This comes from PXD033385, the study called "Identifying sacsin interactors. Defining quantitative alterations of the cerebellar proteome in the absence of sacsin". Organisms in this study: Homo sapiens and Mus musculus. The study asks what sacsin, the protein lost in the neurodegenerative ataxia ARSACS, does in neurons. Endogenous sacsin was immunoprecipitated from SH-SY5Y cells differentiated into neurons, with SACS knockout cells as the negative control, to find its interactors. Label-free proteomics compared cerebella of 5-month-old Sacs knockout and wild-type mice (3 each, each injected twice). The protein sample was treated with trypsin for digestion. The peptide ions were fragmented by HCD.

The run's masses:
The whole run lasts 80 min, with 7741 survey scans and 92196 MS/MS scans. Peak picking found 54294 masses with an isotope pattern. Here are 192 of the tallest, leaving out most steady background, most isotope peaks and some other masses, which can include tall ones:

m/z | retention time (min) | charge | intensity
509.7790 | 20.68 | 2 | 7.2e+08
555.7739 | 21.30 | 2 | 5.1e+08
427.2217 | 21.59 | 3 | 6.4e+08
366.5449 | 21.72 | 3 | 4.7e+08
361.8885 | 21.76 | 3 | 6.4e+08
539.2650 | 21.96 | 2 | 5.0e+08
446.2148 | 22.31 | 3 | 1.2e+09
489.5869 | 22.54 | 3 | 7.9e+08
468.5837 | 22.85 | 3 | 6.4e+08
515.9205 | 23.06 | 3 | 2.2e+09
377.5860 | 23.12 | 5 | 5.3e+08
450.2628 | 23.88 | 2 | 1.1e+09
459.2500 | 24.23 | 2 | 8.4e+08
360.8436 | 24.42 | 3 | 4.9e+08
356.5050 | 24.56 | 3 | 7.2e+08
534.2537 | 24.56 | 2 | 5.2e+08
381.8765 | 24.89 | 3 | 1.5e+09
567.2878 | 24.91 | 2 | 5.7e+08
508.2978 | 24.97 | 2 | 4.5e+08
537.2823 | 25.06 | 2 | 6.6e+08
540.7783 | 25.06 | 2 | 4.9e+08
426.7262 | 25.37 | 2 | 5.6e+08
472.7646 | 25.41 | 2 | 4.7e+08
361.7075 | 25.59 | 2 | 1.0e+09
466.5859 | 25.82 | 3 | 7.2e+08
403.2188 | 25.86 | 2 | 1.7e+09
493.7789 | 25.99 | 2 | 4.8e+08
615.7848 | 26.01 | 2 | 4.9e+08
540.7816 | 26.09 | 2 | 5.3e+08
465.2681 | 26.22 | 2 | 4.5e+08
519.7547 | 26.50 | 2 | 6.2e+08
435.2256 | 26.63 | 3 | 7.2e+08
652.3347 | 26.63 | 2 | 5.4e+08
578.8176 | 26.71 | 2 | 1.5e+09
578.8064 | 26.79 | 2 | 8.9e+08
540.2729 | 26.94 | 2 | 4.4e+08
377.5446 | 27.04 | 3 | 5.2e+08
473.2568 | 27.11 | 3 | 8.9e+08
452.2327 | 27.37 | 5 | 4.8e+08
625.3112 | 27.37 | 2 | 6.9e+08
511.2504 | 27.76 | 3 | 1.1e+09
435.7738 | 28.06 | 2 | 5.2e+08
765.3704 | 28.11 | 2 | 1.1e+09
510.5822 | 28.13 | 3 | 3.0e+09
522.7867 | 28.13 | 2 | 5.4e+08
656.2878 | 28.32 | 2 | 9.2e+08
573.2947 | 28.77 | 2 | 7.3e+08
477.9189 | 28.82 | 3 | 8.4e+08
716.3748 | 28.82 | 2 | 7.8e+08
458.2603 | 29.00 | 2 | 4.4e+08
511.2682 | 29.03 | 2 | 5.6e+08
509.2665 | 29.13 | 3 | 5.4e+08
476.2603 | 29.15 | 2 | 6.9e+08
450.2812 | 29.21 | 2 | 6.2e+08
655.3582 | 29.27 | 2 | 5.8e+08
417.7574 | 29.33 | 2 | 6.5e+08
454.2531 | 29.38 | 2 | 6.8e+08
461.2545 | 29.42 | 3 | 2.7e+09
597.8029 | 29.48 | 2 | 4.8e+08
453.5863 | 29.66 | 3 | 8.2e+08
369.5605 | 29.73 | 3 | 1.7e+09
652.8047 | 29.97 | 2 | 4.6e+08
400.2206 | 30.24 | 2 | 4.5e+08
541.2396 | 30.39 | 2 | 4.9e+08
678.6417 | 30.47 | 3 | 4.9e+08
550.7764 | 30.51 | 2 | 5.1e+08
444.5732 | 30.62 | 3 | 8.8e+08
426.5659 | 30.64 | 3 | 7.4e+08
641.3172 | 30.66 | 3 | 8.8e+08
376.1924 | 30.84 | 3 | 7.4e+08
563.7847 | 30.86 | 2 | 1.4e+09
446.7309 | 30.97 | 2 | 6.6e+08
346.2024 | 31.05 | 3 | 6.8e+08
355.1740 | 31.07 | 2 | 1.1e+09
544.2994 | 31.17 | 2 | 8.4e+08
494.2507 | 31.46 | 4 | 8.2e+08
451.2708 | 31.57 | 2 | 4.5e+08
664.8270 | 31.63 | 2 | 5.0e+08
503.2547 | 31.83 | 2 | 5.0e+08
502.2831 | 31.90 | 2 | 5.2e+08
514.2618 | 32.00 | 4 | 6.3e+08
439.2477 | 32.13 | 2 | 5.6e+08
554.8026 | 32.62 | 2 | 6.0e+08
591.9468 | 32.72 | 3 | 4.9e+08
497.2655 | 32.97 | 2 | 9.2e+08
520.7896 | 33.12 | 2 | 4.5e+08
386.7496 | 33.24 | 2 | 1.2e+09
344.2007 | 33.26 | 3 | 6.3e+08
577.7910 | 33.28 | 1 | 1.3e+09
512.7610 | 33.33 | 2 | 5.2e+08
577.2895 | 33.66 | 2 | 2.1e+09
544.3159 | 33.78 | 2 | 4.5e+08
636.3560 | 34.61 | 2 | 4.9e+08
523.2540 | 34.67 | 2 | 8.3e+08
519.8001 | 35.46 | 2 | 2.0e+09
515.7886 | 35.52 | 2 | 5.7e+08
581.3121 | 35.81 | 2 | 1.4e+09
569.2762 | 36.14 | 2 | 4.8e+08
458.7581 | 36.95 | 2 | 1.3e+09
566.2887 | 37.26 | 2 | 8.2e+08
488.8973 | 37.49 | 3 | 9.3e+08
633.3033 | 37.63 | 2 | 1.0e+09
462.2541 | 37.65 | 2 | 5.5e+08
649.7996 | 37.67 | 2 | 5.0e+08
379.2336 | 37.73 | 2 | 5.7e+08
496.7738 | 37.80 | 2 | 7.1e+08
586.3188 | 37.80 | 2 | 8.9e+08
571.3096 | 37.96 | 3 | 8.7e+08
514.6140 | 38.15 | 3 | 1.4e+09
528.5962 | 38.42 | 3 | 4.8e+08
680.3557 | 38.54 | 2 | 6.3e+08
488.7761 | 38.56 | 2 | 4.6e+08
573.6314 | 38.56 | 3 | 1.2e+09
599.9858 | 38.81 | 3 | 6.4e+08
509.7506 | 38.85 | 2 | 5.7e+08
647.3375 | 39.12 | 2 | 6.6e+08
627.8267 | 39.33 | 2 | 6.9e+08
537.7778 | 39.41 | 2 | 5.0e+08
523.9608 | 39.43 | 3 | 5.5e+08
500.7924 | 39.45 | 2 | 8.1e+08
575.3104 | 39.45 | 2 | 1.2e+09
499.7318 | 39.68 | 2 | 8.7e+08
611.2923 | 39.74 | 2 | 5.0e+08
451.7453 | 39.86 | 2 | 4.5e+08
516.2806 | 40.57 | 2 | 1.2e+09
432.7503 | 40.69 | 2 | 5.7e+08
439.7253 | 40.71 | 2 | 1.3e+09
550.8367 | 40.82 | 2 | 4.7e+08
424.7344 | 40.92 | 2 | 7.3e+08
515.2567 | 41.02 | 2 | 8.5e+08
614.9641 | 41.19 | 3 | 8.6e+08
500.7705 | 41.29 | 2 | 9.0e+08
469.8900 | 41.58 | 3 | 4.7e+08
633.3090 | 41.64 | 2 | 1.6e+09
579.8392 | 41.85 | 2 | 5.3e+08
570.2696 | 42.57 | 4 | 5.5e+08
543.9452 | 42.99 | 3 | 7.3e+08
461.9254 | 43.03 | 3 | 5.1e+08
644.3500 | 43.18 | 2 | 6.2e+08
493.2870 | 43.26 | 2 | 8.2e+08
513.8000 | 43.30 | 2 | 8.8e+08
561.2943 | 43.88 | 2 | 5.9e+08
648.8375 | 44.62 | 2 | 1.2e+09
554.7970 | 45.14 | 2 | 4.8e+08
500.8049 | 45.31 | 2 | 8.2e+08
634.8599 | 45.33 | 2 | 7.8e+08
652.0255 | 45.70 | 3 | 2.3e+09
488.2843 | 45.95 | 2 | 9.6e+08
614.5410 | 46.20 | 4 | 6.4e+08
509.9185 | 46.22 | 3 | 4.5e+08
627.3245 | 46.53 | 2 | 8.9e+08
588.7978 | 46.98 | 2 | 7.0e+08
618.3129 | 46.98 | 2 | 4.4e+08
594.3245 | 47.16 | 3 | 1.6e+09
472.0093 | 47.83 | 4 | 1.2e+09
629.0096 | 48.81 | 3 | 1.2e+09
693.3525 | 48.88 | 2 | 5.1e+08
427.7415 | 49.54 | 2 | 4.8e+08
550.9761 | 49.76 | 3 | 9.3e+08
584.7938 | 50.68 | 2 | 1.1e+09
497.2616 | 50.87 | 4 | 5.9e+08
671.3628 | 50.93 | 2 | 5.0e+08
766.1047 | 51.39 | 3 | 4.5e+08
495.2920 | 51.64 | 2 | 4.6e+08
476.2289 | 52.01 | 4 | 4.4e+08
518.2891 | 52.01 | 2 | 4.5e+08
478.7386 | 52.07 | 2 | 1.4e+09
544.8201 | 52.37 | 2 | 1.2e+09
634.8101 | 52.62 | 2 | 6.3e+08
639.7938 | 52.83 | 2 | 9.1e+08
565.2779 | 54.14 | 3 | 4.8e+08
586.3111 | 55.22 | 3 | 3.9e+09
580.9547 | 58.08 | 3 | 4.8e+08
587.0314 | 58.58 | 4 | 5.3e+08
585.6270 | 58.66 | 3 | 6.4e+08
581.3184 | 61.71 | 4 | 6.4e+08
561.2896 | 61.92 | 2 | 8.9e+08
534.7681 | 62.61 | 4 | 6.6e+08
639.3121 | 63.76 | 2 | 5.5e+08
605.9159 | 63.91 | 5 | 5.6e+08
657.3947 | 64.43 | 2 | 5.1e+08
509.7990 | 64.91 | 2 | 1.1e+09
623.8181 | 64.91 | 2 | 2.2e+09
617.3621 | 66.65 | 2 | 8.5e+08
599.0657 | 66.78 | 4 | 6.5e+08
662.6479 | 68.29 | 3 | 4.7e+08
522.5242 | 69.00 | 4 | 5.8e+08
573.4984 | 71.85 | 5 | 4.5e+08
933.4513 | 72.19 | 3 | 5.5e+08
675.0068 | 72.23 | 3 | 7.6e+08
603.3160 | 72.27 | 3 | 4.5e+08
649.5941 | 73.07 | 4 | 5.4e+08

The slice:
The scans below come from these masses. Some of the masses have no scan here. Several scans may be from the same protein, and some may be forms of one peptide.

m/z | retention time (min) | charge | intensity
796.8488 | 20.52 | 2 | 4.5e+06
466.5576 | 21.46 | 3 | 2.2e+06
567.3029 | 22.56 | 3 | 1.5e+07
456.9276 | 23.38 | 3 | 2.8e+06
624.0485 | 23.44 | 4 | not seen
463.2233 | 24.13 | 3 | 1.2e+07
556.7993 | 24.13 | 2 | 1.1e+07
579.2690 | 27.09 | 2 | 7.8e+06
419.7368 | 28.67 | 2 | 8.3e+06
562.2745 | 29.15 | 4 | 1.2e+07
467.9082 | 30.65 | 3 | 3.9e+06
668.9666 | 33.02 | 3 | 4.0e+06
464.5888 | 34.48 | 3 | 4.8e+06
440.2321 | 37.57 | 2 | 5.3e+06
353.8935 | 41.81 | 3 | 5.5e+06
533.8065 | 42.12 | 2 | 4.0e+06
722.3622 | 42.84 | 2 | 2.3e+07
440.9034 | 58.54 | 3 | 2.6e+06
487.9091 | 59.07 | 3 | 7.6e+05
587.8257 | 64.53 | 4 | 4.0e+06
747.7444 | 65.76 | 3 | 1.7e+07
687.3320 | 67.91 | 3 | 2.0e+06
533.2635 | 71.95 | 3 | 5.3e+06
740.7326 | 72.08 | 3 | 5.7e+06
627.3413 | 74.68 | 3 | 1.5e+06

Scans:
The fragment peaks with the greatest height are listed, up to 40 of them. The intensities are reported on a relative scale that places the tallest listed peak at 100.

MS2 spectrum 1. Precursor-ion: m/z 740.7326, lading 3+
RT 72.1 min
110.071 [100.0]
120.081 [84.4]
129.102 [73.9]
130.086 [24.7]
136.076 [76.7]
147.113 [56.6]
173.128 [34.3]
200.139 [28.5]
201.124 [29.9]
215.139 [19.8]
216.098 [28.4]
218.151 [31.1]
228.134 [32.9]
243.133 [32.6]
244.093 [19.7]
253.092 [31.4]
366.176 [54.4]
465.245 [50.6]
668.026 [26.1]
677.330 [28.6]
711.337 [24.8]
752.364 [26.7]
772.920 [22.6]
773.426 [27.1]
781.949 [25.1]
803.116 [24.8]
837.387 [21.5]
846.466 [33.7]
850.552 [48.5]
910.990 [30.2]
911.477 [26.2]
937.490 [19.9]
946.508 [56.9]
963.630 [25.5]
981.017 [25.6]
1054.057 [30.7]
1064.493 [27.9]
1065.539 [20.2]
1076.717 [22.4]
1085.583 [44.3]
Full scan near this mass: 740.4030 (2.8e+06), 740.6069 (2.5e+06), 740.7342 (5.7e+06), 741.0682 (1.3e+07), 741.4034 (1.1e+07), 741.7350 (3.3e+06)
Assignments: 110.071 [H immonium]; 129.102 [y1-18]; 130.086 [y1-17]; 147.113 [y1]; 173.128 [a2]; 200.139 [y2-18]; 201.124 [b2]; 216.098 [SQ internal]; 218.151 [y2]; 244.093 [DQ internal]; 781.949 [y14^2+]; 846.466 [y15^2+]; 850.552 [y8]; 910.990 [y16^2+]; 946.508 [y17^2+]; 963.630 [y9]; 1054.057 [y19^2+]; 1076.717 [y10]
Candidate sequences:
- ISQAEEDDQQLLGHLLLVAK, very high
From: Adenosine 5'-monophosphoramidase HINT2 (Hint2, Q9D0S9)

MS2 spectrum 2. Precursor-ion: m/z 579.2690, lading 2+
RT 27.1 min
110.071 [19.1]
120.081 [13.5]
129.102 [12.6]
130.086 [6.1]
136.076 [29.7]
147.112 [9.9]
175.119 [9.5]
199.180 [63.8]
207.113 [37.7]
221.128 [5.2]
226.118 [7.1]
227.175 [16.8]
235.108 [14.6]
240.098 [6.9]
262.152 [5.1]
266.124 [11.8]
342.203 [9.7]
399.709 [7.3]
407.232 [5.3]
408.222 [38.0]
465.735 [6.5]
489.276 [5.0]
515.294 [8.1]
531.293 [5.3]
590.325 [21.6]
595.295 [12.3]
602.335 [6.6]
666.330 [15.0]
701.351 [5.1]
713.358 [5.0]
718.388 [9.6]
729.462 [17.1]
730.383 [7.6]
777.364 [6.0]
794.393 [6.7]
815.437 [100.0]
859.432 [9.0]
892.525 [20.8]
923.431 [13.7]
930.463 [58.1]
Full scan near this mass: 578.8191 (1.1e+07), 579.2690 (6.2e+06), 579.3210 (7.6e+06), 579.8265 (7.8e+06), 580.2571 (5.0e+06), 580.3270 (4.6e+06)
Assignments: 129.102 [y1-18]; 130.086 [y1-17]; 136.076 [Y immonium]; 147.112 [y1]; 207.113 [a2]; 235.108 [b2]; 407.232 [y3]; 531.293 [y5-64]; 595.295 [y5]; 602.335 [y6-64]; 666.330 [y6]; 777.364 [y7-17]; 794.393 [y7]; 859.432 [y8-64]; 923.431 [y8]
Candidate sequences:
- AYEQAGMM[Oxidation]LK, high
- AYEQAGM[Oxidation]MLK, very low
The fragments leave the site open.
From: Gamma-soluble NSF attachment protein (Napg, Q9CWZ7)
Likely co-fragmented peptide: LIDPQTQVSR (2+, m/z 578.82): 175.119 [y1]; 227.175 [b2]; 262.152 [y2]; 342.203 [b3]; 489.276 [y4]; 590.325 [y5]; 718.388 [y6]; 815.437 [y7]; 930.463 [y8]

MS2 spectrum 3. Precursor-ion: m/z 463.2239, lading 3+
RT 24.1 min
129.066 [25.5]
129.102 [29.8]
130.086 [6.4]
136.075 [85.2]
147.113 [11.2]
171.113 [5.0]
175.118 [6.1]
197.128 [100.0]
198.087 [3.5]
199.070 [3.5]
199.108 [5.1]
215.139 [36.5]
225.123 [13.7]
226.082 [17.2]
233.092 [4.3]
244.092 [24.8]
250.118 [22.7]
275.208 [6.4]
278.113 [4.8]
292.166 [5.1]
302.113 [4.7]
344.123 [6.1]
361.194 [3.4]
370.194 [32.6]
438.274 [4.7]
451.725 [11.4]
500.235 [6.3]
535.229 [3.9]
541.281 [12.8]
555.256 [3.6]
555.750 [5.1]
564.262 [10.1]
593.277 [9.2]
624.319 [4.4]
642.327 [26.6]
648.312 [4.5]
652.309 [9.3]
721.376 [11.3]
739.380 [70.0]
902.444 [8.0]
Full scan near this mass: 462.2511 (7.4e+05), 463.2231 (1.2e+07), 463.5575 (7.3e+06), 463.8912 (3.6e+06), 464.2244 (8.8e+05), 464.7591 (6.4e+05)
Assignments: 129.102 [y1-18]; 130.086 [y1-17]; 136.075 [Y immonium]; 147.113 [y1]; 171.113 [PT-28 internal]; 199.108 [PT internal]; 215.139 [a2]; 225.123 [b2-18]; 226.082 [EN-18 internal]; 244.092 [EN internal]; 250.118 [NY-28 internal]; 275.208 [y2]; 278.113 [NY internal]; 292.166 [YK internal]; 370.194 [y6^2+]; 438.274 [y3]; 451.725 [y7^2+]; 500.235 [y8-17^2+]; 541.281 [y4]; 564.262 [y9-18^2+]; 593.277 [PTCYK internal]; 624.319 [y5-18]; 642.327 [y5]; 721.376 [y6-18]; 739.380 [y6]; 902.444 [y7]
Candidate sequences:
- EIENYPTCYKK, very high
From: Gamma-soluble NSF attachment protein (Napg, Q9CWZ7)

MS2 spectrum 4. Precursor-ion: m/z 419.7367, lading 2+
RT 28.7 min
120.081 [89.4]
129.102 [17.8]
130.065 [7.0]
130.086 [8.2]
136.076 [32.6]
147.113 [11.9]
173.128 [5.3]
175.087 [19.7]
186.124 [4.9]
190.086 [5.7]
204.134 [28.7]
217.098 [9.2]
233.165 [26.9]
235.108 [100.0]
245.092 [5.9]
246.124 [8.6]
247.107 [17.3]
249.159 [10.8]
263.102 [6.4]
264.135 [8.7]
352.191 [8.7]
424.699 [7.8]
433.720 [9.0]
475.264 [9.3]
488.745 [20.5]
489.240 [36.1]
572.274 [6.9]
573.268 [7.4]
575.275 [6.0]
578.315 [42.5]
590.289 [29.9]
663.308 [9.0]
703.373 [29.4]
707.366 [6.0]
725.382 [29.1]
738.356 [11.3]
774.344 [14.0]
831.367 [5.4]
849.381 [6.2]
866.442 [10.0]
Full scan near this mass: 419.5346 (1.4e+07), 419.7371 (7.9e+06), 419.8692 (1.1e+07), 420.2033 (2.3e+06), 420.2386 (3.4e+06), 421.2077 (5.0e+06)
Assignments: 120.081 [F immonium]; 129.102 [y1-18]; 130.086 [y1-17]; 147.113 [y1]; 233.165 [a2]; 578.315 [y6]; 707.366 [y7-18]; 725.382 [y7]
Candidate sequences:
- LFSSSGLK, high
From: A-kinase anchor protein 12 (Akap12, Q9WTQ5)
Likely co-fragmented peptide: DFQYIDRDGK (3+, m/z 419.53): 204.134 [y2]; 263.102 [b2]; 475.264 [y4]; 590.289 [y5]; 703.373 [y6]; 866.442 [y7]

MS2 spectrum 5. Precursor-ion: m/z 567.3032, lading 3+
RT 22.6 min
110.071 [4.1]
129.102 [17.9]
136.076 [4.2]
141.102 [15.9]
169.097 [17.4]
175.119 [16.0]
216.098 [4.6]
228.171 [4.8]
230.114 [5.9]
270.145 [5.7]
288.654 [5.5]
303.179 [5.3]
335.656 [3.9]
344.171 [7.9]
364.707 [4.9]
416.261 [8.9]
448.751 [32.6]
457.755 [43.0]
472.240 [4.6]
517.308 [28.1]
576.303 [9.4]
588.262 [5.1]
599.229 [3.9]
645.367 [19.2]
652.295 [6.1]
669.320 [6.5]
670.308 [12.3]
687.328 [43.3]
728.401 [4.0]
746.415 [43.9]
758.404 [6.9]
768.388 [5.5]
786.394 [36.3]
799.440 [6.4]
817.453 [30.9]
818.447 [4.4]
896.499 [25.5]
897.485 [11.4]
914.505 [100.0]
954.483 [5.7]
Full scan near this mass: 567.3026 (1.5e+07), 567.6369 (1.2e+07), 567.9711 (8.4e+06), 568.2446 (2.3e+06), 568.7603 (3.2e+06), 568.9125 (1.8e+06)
Assignments: 141.102 [PA-28 internal]; 169.097 [PA internal]; 175.119 [y1]; 216.098 [SQ internal]; 228.171 [b2]; 230.114 [TQ internal]; 270.145 [PAT internal]; 303.179 [y2]; 335.656 [b6-17^2+]; 344.171 [b6^2+]; 364.707 [y6-18^2+]; 416.261 [y3]; 448.751 [y8-18^2+]; 457.755 [y8^2+]; 472.240 [b4]; 517.308 [y4]; 645.367 [y5]; 669.320 [b6-18]; 670.308 [b6-17]; 687.328 [b6]; 728.401 [y6-18]; 746.415 [y6]; 758.404 [a7]; 768.388 [b7-18]; 786.394 [b7]; 799.440 [y7-18]; 817.453 [y7]; 896.499 [y8-18]; 897.485 [y8-17]; 914.505 [y8]; 954.483 [b9]
Candidate sequences:
- VKEDSQVPATQTLQR, very high
From: A-kinase anchor protein 12 (Akap12, Q9WTQ5)

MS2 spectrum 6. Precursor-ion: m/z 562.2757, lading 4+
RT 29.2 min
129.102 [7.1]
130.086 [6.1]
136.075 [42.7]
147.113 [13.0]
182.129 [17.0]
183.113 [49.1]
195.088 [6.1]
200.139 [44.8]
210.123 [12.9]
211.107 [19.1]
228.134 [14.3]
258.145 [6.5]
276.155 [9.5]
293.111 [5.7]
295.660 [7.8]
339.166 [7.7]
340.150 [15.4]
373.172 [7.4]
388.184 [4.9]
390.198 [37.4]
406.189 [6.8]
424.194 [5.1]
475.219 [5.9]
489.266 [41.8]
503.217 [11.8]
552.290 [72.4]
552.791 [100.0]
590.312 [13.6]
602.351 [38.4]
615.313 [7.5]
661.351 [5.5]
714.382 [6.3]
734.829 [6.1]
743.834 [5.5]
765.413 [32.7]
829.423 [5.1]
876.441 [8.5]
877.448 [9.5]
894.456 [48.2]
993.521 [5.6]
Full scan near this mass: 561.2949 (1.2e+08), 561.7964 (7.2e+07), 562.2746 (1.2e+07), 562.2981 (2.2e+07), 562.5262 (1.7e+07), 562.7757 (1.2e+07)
Assignments: 129.102 [y1-18]; 130.086 [y1-17]; 136.075 [Y immonium]; 147.113 [y1]; 195.088 [b2]; 295.660 [y6^2+]; 424.194 [b5]; 590.312 [y6]; 661.351 [y7]; 734.829 [b14-18^2+]; 743.834 [b14^2+]
Candidate sequences:
- GHASAPYFGREEPSVAPTSTGK, high
From: NADH dehydrogenase [ubiquinone] 1 alpha subcomplex assembly factor 2 (Ndufaf2, Q59J78)

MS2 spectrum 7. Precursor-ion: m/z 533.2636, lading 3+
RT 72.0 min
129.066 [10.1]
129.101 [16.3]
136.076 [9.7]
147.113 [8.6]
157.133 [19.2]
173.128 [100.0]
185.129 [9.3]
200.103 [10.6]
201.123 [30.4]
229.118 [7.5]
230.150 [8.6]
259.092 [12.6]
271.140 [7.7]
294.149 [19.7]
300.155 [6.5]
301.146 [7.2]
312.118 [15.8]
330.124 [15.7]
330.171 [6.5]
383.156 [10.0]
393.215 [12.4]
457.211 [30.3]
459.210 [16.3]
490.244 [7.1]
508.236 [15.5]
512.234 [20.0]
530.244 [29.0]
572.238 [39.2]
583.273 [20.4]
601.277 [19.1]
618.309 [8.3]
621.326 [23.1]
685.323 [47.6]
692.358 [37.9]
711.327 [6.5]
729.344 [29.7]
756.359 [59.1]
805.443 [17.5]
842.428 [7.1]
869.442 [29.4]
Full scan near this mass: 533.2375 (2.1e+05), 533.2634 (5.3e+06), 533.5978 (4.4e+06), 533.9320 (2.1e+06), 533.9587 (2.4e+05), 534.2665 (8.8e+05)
Assignments: 129.101 [y1-18]; 136.076 [Y immonium]; 147.113 [y1]; 157.133 [LA-28 internal]; 173.128 [a2]; 185.129 [LA internal]; 200.103 [AQ internal]; 201.123 [b2]; 229.118 [VE internal]; 230.150 [y2-64]; 259.092 [EE internal]; 271.140 [AAQ internal]; 294.149 [y2]; 300.155 [ALD internal]; 330.171 [b3]; 393.215 [y3-64]; 457.211 [y3]; 459.210 [b4]; 490.244 [y8-18^2+]; 508.236 [y4-64]; 512.234 [b5-18]; 530.244 [b5]; 572.238 [y4]; 583.273 [b6-18]; 601.277 [b6]; 621.326 [y5-64]; 685.323 [y5]; 692.358 [y6-64]; 711.327 [b7-18]; 729.344 [b7]; 756.359 [y6]; 805.443 [y7-64]; 842.428 [b8]; 869.442 [y7]
Candidate sequences:
- TVEEAAQLALDYM[Oxidation]K, very high
From: Isoaspartyl peptidase/L-asparaginase (Asrgl1, Q8C0M9)

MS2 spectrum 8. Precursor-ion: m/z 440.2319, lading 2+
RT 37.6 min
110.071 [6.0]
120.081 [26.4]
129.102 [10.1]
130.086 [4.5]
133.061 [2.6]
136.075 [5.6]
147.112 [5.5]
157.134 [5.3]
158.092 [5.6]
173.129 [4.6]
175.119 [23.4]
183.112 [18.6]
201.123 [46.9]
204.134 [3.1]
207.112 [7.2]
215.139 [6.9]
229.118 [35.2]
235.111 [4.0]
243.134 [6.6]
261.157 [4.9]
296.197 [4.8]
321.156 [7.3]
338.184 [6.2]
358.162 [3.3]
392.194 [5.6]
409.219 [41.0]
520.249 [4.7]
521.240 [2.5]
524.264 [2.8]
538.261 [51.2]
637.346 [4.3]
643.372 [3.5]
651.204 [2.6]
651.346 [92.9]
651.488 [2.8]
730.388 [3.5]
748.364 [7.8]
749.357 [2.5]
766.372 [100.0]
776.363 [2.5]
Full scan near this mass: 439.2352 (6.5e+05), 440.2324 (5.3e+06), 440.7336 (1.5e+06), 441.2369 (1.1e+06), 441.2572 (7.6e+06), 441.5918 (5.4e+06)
Assignments: 136.075 [Y immonium]; 158.092 [y1-17]; 175.119 [y1]; 201.123 [a2]; 215.139 [LE-28 internal]; 229.118 [b2]; 243.134 [LE internal]; 321.156 [y2-17]; 338.184 [y2]; 358.162 [DLE internal]; 392.194 [y3-17]; 409.219 [y3]; 520.249 [y4-18]; 538.261 [y4]; 651.346 [y5]; 748.364 [y6-18]; 766.372 [y6]
Candidate sequences:
- LDLEAYR, very high
From: Telomeric repeat-binding factor 2-interacting protein 1 (Terf2ip, Q91VL8)

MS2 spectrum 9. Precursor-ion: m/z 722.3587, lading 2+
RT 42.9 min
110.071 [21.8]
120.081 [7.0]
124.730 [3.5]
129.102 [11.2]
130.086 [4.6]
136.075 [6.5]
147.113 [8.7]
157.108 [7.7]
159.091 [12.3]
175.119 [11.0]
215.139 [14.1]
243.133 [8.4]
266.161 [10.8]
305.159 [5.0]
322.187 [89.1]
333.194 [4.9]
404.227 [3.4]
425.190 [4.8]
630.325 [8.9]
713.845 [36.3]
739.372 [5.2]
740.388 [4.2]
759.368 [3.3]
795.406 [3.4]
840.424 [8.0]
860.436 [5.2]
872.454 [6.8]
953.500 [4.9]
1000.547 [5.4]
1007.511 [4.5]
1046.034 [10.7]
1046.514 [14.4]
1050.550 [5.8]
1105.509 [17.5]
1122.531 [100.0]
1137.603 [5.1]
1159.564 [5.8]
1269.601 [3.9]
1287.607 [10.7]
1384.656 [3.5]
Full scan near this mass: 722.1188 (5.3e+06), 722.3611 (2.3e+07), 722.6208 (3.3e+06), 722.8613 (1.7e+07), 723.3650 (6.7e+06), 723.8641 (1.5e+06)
Assignments: 120.081 [F immonium]; 136.075 [Y immonium]; 157.108 [y1-18]; 175.119 [y1]; 305.159 [y2-17]; 322.187 [y2]; 713.845 [p-17^2+]; 860.436 [b7]; 1007.511 [b8]; 1105.509 [b9-17]; 1122.531 [b9]; 1269.601 [b10]; 1287.607 [y10]
Candidate sequences:
- RQLANYNFDFR, very high
From: Phosphatidylserine lipase ABHD16A (Abhd16a, Q9Z1Q2)
Likely co-fragmented peptide: IETWHKPDLGTQENVHKLEPEAWK (4+, m/z 722.12): 147.113 [y1]; 243.133 [b2]; 333.194 [y2]; 404.227 [y3]; 630.325 [y5]; 759.368 [y6]; 872.454 [y7]; 1000.547 [y8]; 1137.603 [y9]

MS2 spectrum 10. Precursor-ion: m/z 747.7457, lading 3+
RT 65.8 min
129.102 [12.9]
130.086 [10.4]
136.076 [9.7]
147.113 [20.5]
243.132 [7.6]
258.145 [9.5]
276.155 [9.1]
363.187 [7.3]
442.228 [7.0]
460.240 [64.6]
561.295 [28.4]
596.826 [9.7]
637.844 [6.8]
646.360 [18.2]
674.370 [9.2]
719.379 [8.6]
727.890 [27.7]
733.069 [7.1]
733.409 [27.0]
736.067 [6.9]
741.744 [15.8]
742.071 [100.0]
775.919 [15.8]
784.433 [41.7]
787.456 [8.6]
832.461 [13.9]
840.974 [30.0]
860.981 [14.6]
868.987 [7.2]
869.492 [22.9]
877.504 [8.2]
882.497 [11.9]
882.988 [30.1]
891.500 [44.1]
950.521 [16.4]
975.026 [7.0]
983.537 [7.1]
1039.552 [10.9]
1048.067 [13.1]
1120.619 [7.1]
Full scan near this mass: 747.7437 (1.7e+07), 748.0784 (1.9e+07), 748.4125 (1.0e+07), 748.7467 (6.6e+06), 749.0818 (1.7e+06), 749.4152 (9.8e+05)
Assignments: no ion series assigned
Candidate sequences: unassigned

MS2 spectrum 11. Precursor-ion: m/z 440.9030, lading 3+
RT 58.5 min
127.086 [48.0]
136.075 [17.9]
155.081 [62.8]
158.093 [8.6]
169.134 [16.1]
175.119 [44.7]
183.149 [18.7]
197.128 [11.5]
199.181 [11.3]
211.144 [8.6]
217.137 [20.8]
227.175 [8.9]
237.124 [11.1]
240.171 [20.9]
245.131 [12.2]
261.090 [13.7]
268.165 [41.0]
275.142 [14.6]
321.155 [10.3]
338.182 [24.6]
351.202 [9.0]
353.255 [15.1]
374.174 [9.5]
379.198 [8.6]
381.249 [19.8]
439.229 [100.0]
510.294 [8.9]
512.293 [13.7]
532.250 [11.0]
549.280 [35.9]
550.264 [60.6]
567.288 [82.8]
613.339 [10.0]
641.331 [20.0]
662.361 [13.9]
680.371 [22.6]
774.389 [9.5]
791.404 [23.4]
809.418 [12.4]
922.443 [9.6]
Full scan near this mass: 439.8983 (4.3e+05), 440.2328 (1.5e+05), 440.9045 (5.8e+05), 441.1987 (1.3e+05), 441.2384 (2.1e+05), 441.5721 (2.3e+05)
Assignments: 127.086 [a2]; 136.075 [Y immonium]; 155.081 [b2]; 158.093 [y1-17]; 175.119 [y1]; 183.149 [PI-28 internal]; 199.181 [IL-28 internal]; 211.144 [PI internal]; 217.137 [LM-28 internal]; 227.175 [IL internal]; 240.171 [a3]; 245.131 [LM internal]; 261.090 [ME internal]; 268.165 [b3]; 275.142 [y4-18^2+]; 321.155 [y2-17]; 338.182 [y2]; 353.255 [a4]; 374.174 [LME internal]; 381.249 [b4]; 439.229 [y3]; 512.293 [b5]; 549.280 [y4-18]; 550.264 [y4-17]; 567.288 [y4]; 613.339 [a6]; 641.331 [b6]; 662.361 [y5-18]; 680.371 [y5]; 791.404 [y6-18]; 809.418 [y6]; 922.443 [y7-18]
Candidate sequences:
- GPILMELQTYR, very high
From: Pyruvate dehydrogenase E1 component subunit alpha, somatic form, mitochondrial (Pdha1, P35486) (or a close relative)

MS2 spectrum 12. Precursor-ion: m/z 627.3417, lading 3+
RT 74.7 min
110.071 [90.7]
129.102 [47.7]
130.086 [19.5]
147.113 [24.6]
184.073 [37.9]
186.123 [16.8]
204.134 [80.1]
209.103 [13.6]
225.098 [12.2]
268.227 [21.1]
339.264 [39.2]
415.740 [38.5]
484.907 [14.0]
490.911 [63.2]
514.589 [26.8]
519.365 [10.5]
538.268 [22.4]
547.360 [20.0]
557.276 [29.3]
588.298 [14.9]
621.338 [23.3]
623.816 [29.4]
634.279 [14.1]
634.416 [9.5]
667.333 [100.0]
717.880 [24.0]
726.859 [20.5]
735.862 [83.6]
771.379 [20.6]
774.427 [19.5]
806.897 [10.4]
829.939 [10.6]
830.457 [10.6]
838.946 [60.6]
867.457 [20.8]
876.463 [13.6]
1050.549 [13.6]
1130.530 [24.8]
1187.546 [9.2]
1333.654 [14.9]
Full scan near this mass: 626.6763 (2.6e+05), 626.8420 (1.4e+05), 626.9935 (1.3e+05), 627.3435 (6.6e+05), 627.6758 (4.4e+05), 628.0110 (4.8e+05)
Assignments: 110.071 [H immonium]; 129.102 [y1-18]; 130.086 [y1-17]; 147.113 [y1]; 186.123 [y2-18]; 204.134 [y2]; 209.103 [AH internal]; 225.098 [HS internal]; 268.227 [b1]; 339.264 [b2]; 415.740 [y7^2+]; 490.911 [y13^3+]; 514.589 [y14^3+]; 519.365 [a4]; 538.268 [y15^3+]; 547.360 [b4]; 588.298 [y10^2+]; 621.338 [p-18^3+]; 623.816 [y11^2+]; 667.333 [y12^2+]; 717.880 [b12^2+]; 726.859 [y13-18^2+]; 735.862 [y13^2+]; 771.379 [y14^2+]; 774.427 [b13^2+]; 806.897 [y15^2+]; 829.939 [b14-18^2+]; 838.946 [b14^2+]; 867.457 [b15^2+]; 1050.549 [b9]; 1333.654 [y12]
Candidate sequences:
- [Myristoyl]-GAAHSASEEVRELEGK, high
From: Calcineurin B homologous protein 3 (Tesc, Q9JKL5)

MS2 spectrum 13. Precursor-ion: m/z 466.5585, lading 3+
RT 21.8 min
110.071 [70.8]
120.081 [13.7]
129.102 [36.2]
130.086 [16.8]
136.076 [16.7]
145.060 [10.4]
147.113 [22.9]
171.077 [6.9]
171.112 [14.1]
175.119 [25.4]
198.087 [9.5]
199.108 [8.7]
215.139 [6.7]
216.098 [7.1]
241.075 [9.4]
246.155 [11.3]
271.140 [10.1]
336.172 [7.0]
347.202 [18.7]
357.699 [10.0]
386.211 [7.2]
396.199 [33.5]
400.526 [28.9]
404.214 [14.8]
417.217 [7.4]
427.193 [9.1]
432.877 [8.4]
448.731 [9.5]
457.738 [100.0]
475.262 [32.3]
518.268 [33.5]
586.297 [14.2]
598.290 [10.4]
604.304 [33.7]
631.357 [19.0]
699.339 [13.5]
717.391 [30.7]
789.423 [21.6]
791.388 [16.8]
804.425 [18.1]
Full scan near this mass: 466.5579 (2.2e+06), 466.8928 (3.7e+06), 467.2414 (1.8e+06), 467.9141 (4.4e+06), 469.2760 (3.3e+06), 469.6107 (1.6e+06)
Assignments: 110.071 [H immonium]; 120.081 [F immonium]; 129.102 [y1-18]; 130.086 [y1-17]; 147.113 [y1]; 171.112 [a2]; 199.108 [b2]; 271.140 [y5^2+]; 336.172 [b3]; 386.211 [y4-18]; 400.526 [y11^3+]; 404.214 [y4]; 432.877 [y12^3+]; 598.290 [y6]; 699.339 [b6]
Candidate sequences:
- TPHCFLTGHGAEK, very high
From: Isoaspartyl peptidase/L-asparaginase (Asrgl1, Q8C0M9)

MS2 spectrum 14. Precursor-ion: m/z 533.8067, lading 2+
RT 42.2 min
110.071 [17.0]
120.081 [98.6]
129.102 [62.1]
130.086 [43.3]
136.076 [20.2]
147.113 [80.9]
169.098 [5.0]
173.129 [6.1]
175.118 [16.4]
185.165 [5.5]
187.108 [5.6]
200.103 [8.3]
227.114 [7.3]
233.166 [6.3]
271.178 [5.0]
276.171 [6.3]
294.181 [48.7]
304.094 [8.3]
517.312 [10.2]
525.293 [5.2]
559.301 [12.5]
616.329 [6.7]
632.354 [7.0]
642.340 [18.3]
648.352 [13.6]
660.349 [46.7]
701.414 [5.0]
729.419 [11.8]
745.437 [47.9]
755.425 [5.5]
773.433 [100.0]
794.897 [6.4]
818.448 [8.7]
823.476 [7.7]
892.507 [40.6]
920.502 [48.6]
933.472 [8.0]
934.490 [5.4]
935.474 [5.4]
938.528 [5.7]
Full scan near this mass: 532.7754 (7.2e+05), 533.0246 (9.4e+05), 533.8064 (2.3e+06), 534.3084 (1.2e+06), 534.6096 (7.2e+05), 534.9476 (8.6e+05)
Assignments: 120.081 [F immonium]; 129.102 [y1-18]; 130.086 [y1-17]; 147.113 [y1]; 227.114 [b2-17]; 276.171 [y2-18]; 294.181 [y2]; 525.293 [p-17^2+]; 559.301 [b5]; 632.354 [a6]; 642.340 [b6-18]; 660.349 [b6]; 745.437 [a7]; 755.425 [b7-18]; 773.433 [b7]; 823.476 [y7]; 892.507 [a8]; 920.502 [b8]
Candidate sequences:
- SRMLATLFK, very high
From: COP9 signalosome complex subunit 4 (Cops4, O88544)

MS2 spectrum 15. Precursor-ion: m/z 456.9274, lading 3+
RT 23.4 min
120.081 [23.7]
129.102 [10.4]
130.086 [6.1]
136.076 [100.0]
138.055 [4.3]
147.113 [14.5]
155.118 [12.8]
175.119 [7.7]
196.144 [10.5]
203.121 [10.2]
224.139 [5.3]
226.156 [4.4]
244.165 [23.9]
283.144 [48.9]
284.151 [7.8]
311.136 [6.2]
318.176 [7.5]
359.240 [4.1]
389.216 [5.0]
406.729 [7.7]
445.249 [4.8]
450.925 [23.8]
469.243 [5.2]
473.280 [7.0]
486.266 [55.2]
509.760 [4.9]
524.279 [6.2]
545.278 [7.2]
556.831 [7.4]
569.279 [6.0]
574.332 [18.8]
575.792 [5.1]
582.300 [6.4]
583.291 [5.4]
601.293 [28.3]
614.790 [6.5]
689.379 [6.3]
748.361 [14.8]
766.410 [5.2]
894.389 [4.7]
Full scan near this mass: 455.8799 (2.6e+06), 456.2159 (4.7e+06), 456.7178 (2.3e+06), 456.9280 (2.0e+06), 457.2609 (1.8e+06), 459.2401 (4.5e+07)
Assignments: 175.119 [y1]; 359.240 [y3]; 450.925 [p-18^3+]; 473.280 [y4]; 556.831 [y10^2+]; 574.332 [y5]; 582.300 [b5-17]
Candidate sequences:
- QQVRSPVTNIAR, high
From: AP-2 complex subunit mu (Ap2m1, P84091)
Likely co-fragmented peptide: YFDPANGK (2+, m/z 456.21): 147.113 [y1]; 311.136 [b2]; 318.176 [y3]; 389.216 [y4]; 486.266 [y5]; 601.293 [y6]; 748.361 [y7]

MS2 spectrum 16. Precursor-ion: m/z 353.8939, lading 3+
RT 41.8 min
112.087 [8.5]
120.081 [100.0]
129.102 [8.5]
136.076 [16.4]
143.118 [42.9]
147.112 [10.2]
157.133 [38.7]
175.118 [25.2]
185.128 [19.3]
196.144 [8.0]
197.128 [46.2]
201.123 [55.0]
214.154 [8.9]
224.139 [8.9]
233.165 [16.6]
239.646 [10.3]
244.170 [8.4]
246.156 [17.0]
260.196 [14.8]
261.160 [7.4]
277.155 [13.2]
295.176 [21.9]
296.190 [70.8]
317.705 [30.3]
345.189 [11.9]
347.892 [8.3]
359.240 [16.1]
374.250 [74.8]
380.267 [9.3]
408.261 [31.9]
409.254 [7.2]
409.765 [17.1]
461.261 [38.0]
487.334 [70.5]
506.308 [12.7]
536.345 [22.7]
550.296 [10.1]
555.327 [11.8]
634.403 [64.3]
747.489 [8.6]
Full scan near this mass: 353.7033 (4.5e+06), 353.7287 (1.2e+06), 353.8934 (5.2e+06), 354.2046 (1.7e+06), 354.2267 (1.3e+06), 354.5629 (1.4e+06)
Assignments: 112.087 [R-17 immonium]; 120.081 [F immonium]; 129.102 [y1-18]; 147.112 [y1]; 157.133 [LA-28 internal]; 185.128 [LA internal]; 214.154 [a2]; 224.139 [b2-18]; 233.165 [LF-28 internal]; 244.170 [y4^2+]; 261.160 [LF internal]; 295.176 [b3-18]; 317.705 [y5^2+]; 347.892 [p-18^3+]; 374.250 [y3]; 408.261 [b4-18]; 409.765 [y7^2+]; 487.334 [y4]; 555.327 [b5-18]; 634.403 [y5]; 747.489 [y6]
Candidate sequences:
- QLALFLARK, very high
From: Phosphatidylserine lipase ABHD16A (Abhd16a, Q9Z1Q2)

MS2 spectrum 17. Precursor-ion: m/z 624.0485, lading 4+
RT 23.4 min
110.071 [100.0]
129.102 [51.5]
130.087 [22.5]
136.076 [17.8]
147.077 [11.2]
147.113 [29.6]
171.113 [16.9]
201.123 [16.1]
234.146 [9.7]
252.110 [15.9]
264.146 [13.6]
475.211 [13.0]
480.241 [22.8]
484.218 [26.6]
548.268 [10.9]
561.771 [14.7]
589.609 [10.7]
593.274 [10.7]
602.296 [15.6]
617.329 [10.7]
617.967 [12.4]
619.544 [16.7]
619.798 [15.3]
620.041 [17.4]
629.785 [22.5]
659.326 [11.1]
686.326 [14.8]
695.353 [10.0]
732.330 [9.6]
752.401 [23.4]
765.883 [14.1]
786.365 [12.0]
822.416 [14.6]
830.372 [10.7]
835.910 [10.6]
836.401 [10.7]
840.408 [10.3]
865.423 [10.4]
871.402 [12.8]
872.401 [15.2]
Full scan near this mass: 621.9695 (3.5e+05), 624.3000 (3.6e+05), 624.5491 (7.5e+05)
Assignments: 110.071 [H immonium]; 129.102 [y1-18]; 130.087 [y1-17]; 136.076 [Y immonium]; 147.113 [y1]; 201.123 [TV internal]; 234.146 [y2]; 252.110 [b2]; 475.211 [y8-18^2+]; 480.241 [b8^2+]; 484.218 [y8^2+]; 561.771 [b9^2+]; 619.544 [p-18^4+]; 619.798 [p-17^4+]; 629.785 [y11^2+]; 686.326 [y12^2+]; 695.353 [b12^2+]; 822.416 [b7]; 830.372 [y7]; 836.401 [y14^2+]
Candidate sequences:
- HNTVEQLHYIPGHHTC[Carbamidomethyl]YTASK, very high
From: Protein shisa-6 (Shisa6, Q3UH99)

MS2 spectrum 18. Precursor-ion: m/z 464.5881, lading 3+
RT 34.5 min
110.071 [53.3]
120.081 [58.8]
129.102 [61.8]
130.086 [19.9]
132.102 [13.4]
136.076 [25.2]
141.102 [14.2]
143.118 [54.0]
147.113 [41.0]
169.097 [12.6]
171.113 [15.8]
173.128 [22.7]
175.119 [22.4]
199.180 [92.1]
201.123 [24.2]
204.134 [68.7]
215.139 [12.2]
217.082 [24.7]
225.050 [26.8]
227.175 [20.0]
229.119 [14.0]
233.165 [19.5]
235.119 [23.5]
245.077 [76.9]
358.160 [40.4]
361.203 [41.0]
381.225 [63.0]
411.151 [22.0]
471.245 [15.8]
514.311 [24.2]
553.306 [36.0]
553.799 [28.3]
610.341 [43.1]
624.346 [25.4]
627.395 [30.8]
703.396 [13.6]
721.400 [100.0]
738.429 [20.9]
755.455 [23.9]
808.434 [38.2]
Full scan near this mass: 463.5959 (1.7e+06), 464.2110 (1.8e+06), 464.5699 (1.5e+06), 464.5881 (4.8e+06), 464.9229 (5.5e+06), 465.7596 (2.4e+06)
Assignments: 110.071 [H immonium]; 129.102 [y1-18]; 130.086 [y1-17]; 141.102 [PA-28 internal]; 147.113 [y1]; 169.097 [PA internal]; 173.128 [LS-28 internal]; 199.180 [a2]; 201.123 [LS internal]; 217.082 [DE-28 internal]; 227.175 [b2]; 229.119 [LD internal]; 235.119 [PH internal]; 245.077 [DE internal]; 358.160 [LDE internal]; 361.203 [y7^2+]; 381.225 [y3]; 471.245 [b4]; 553.306 [y5]; 624.346 [y6]; 721.400 [y7]; 808.434 [y8]
Candidate sequences:
- LLDELSPATAPHK, very high
From: Ferrochelatase, mitochondrial (Fech, P22315)

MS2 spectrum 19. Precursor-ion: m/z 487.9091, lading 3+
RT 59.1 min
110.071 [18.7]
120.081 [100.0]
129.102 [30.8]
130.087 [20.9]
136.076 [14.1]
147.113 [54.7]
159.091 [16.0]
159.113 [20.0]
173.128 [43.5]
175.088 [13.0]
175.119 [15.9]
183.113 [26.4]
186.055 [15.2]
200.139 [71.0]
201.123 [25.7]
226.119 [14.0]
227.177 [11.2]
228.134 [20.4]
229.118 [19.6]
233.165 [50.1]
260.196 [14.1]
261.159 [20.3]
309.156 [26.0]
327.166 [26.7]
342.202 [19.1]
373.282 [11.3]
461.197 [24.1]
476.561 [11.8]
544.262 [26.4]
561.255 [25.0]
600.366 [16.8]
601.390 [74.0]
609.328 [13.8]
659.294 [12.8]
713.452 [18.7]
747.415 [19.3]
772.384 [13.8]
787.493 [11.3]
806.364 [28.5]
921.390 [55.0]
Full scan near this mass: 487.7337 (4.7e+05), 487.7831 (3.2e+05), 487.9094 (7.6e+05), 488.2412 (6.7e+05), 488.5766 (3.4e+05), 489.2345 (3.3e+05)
Assignments: 110.071 [H immonium]; 120.081 [F immonium]; 175.119 [y1]; 200.139 [a2]; 228.134 [b2]; 461.197 [y7^2+]; 544.262 [y4]; 561.255 [y9^2+]; 659.294 [y5]; 806.364 [y6]; 921.390 [y7]
Candidate sequences:
- NLLSIDFDHMTR, very high
From: Teneurin-1 (Tenm1, Q9WTS4)

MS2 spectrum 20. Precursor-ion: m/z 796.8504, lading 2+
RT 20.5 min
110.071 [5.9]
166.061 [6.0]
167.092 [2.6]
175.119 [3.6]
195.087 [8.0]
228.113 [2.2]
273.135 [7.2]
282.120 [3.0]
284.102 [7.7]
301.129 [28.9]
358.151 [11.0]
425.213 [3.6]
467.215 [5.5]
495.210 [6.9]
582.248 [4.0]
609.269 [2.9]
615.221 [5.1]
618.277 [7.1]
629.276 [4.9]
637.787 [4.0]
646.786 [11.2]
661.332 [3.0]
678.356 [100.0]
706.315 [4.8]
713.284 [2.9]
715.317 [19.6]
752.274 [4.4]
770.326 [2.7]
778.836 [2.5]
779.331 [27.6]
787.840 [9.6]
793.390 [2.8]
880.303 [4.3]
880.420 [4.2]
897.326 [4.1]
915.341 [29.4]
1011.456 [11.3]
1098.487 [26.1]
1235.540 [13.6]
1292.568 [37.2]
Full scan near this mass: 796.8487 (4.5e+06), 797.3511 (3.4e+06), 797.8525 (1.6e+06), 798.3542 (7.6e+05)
Assignments: 110.071 [H immonium]; 167.092 [HG-28 internal]; 175.119 [y1]; 195.087 [HG internal]; 273.135 [a2]; 282.120 [GHS internal]; 301.129 [b2]; 358.151 [b3]; 425.213 [y3]; 467.215 [a4]; 495.210 [b4]; 609.269 [y11-18^2+]; 618.277 [y11^2+]; 637.787 [y12-18^2+]; 646.786 [y12^2+]; 661.332 [y6-17]; 678.356 [y6]; 706.315 [y13-18^2+]; 713.284 [b6]; 715.317 [y13^2+]; 787.840 [p-18^2+]; 793.390 [y7]; 880.420 [y8]; 897.326 [b8-18]; 915.341 [b8]; 1011.456 [y9]; 1098.487 [y10]; 1235.540 [y11]; 1292.568 [y12]
Candidate sequences:
- YHGHSMSDPGVSYR, very high
From: Pyruvate dehydrogenase E1 component subunit alpha, somatic form, mitochondrial (Pdha1, P35486) (or a close relative)

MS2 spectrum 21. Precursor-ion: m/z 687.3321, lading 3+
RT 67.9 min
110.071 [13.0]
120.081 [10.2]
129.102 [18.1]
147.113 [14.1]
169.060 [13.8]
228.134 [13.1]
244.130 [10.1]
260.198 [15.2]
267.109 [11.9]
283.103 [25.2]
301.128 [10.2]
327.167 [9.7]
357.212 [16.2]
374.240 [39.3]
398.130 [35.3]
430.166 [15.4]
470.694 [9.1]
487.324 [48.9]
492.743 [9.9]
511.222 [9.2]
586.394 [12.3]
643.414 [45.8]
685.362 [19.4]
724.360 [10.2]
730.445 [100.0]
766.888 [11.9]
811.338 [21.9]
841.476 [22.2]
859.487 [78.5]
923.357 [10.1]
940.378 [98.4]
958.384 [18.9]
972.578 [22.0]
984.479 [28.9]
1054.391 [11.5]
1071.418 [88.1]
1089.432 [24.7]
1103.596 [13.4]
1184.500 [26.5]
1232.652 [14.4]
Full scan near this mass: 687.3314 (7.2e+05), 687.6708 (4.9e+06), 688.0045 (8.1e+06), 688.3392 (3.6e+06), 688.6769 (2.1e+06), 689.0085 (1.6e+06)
Assignments: 120.081 [F immonium]; 492.743 [y8^2+]; 724.360 [y6]; 984.479 [y8]
Candidate sequences:
- MNNILTSATEPYDLSFSR as its M+1 isotope, low
From: Protein shisa-6 (Shisa6, Q3UH99), if the peptide is right

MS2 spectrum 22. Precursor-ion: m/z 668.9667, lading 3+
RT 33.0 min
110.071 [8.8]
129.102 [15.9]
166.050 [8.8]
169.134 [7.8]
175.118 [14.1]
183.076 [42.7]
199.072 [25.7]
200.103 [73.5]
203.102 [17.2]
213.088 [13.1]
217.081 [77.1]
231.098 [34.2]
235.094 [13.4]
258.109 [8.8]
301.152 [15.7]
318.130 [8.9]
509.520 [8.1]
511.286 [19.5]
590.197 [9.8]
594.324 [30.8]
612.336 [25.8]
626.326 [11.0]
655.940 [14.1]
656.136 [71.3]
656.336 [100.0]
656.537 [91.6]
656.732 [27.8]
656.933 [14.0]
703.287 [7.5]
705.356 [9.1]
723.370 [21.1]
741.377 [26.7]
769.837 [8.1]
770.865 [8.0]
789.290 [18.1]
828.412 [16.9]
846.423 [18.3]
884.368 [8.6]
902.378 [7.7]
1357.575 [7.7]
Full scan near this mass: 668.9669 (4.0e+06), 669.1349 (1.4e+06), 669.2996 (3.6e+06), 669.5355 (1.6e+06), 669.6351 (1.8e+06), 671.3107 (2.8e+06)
Assignments: 183.076 [b2-17]; 200.103 [b2]; 217.081 [y2-18]; 235.094 [y2]; 301.152 [b3]; 318.130 [y3-18]; 511.286 [PKGDL internal]; 612.336 [PKGDLT internal]; 769.837 [b14-18^2+]; 789.290 [b7]; 828.412 [y8-18]; 846.423 [y8]; 884.368 [b8-18]; 902.378 [b8]
Candidate sequences:
- AQTEEDDLQEPKGDLTES, high
From: A-kinase anchor protein 12 (Akap12, Q9WTQ5)

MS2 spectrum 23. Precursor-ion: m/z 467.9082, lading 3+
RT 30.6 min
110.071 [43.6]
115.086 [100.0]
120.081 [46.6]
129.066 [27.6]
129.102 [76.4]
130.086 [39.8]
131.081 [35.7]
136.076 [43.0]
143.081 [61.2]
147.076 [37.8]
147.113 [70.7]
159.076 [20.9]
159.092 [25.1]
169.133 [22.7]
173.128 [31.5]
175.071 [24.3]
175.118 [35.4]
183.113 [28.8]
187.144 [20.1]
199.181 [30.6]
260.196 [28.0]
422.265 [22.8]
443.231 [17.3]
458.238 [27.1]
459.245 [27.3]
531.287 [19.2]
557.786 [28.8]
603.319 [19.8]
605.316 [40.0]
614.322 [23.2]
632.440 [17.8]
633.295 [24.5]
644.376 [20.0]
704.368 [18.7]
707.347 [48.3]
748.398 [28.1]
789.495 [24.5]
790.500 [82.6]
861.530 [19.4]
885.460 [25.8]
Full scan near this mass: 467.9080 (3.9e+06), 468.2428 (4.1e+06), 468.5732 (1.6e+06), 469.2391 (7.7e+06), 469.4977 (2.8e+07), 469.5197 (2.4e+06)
Assignments: 110.071 [H immonium]; 129.102 [y1-18]; 130.086 [y1-17]; 147.076 [a2]; 147.113 [y1]; 159.092 [W immonium]; 175.071 [b2]; 260.196 [y2]; 443.231 [y7^2+]; 557.786 [y9^2+]; 605.316 [y10-18^2+]; 614.322 [y10^2+]; 748.398 [y6]; 885.460 [y7]
Candidate sequences:
- SSLTQHSWQSLK, very high
From: Telomeric repeat-binding factor 2-interacting protein 1 (Terf2ip, Q91VL8)

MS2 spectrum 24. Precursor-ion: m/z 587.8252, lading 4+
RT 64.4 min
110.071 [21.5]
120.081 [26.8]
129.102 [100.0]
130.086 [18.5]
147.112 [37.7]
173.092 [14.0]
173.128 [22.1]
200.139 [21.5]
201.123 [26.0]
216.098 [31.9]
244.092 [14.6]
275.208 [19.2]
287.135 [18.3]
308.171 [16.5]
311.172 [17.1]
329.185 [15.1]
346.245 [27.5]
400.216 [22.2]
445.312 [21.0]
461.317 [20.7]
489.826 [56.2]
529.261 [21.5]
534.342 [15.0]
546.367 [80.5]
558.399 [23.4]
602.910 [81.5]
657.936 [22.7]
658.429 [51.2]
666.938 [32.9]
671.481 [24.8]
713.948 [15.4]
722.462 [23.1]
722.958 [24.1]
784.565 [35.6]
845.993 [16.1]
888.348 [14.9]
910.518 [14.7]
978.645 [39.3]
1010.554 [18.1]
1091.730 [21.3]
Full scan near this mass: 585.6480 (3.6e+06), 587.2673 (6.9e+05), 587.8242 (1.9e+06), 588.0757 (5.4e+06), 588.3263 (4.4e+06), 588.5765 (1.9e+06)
Relative to scan 1, this peptide measures about 128.10 Da heavier. Recurring here: that scan's b2 and y1. Moved by the same mass, divided by the ion's charge: scan 1's y2 to 346.245 (y3 here), y8 to 978.645 (y9 here), y9 to 1091.730 (y10 here), y14^2+ to 845.993 (y15^2+ here), y15^2+ to 910.518 (y16^2+ here).
Assignments: 110.071 [H immonium]; 129.102 [y1-18]; 130.086 [y1-17]; 147.112 [y1]; 173.128 [a2]; 200.139 [AK internal]; 201.123 [b2]; 216.098 [SQ internal]; 244.092 [DQ internal]; 275.208 [y2]; 287.135 [SQA internal]; 308.171 [LGH internal]; 311.172 [b3-18]; 329.185 [b3]; 346.245 [y3]; 400.216 [b4]; 445.312 [y4]; 461.317 [y8^2+]; 489.826 [y9^2+]; 529.261 [b5]; 546.367 [y10^2+]; 558.399 [y5]; 602.910 [y11^2+]; 658.429 [y12-17^2+]; 666.938 [y12^2+]; 671.481 [y6]; 722.462 [y13-17^2+]; 722.958 [y13-17^2+ isotope]; 784.565 [y7]; 845.993 [y15^2+]; 910.518 [y16^2+]; 978.645 [y9]; 1010.554 [y18^2+]; 1091.730 [y10]
Candidate sequences:
- ISQAEEDDQQLLGHLLLVAKK, very high
From: Adenosine 5'-monophosphoramidase HINT2 (Hint2, Q9D0S9)

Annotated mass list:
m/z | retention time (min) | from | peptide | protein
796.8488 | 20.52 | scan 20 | YHGHSMSDPGVSYR | Pdha1 (or a close relative)
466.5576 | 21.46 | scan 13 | TPHCFLTGHGAEK | Asrgl1
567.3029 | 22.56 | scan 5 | VKEDSQVPATQTLQR | Akap12
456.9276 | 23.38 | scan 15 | QQVRSPVTNIAR | Ap2m1
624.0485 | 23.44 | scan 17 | HNTVEQLHYIPGHHTC[Carbamidomethyl]YTASK | Shisa6
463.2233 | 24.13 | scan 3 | EIENYPTCYKK | Napg
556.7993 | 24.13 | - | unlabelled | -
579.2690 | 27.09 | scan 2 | AYEQAGMM[Oxidation]LK (site uncertain) | Napg
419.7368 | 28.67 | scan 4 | LFSSSGLK | Akap12
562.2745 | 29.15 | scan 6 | GHASAPYFGREEPSVAPTSTGK | Ndufaf2
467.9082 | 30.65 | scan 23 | SSLTQHSWQSLK | Terf2ip
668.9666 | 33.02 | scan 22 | AQTEEDDLQEPKGDLTES | Akap12
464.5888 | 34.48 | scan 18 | LLDELSPATAPHK | Fech
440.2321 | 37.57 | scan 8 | LDLEAYR | Terf2ip
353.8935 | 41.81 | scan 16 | QLALFLARK | Abhd16a
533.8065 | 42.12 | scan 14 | SRMLATLFK | Cops4
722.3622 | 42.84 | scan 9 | RQLANYNFDFR | Abhd16a
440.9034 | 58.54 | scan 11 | GPILMELQTYR | Pdha1 (or a close relative)
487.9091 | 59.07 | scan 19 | NLLSIDFDHMTR | Tenm1
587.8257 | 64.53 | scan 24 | ISQAEEDDQQLLGHLLLVAKK | Hint2
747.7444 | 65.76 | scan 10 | unlabelled | -
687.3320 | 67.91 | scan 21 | MNNILTSATEPYDLSFSR as its M+1 isotope (only a guess) | Shisa6, if the peptide is right
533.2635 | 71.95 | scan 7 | TVEEAAQLALDYM[Oxidation]K | Asrgl1
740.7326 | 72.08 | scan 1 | ISQAEEDDQQLLGHLLLVAK | Hint2
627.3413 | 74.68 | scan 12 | [Myristoyl]-GAAHSASEEVRELEGK | Tesc

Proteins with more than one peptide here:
- Scans 1 and 24: 2 peptides of Adenosine 5'-monophosphoramidase HINT2 (Hint2, Q9D0S9). These scans cover residues 100-120 of its 163 residues.
- Scans 2 and 3: 2 peptides of Gamma-soluble NSF attachment protein (Napg, Q9CWZ7). These scans cover residues 77-86 and 186-196 of its 312 residues.
- Scans 4, 5 and 22: 3 peptides of A-kinase anchor protein 12 (Akap12, Q9WTQ5). These scans cover residues 503-510, 1029-1043 and 1667-1684 of its 1684 residues.
- Scans 7 and 13: 2 peptides of Isoaspartyl peptidase/L-asparaginase (Asrgl1, Q8C0M9). These scans cover residues 129-141 and 260-273 of its 326 residues.
- Scans 8 and 23: 2 peptides of Telomeric repeat-binding factor 2-interacting protein 1 (Terf2ip, Q91VL8). These scans cover residues 94-100 and 167-178 of its 393 residues.
- Scans 9 and 16: 2 peptides of Phosphatidylserine lipase ABHD16A (Abhd16a, Q9Z1Q2). These scans cover residues 144-154 and 526-534 of its 558 residues.
- Scans 11 and 20: 2 peptides of Pyruvate dehydrogenase E1 component subunit alpha, somatic form, mitochondrial (Pdha1, P35486). These scans cover residues 278-302 of its 390 residues. Each could also come from a close relative.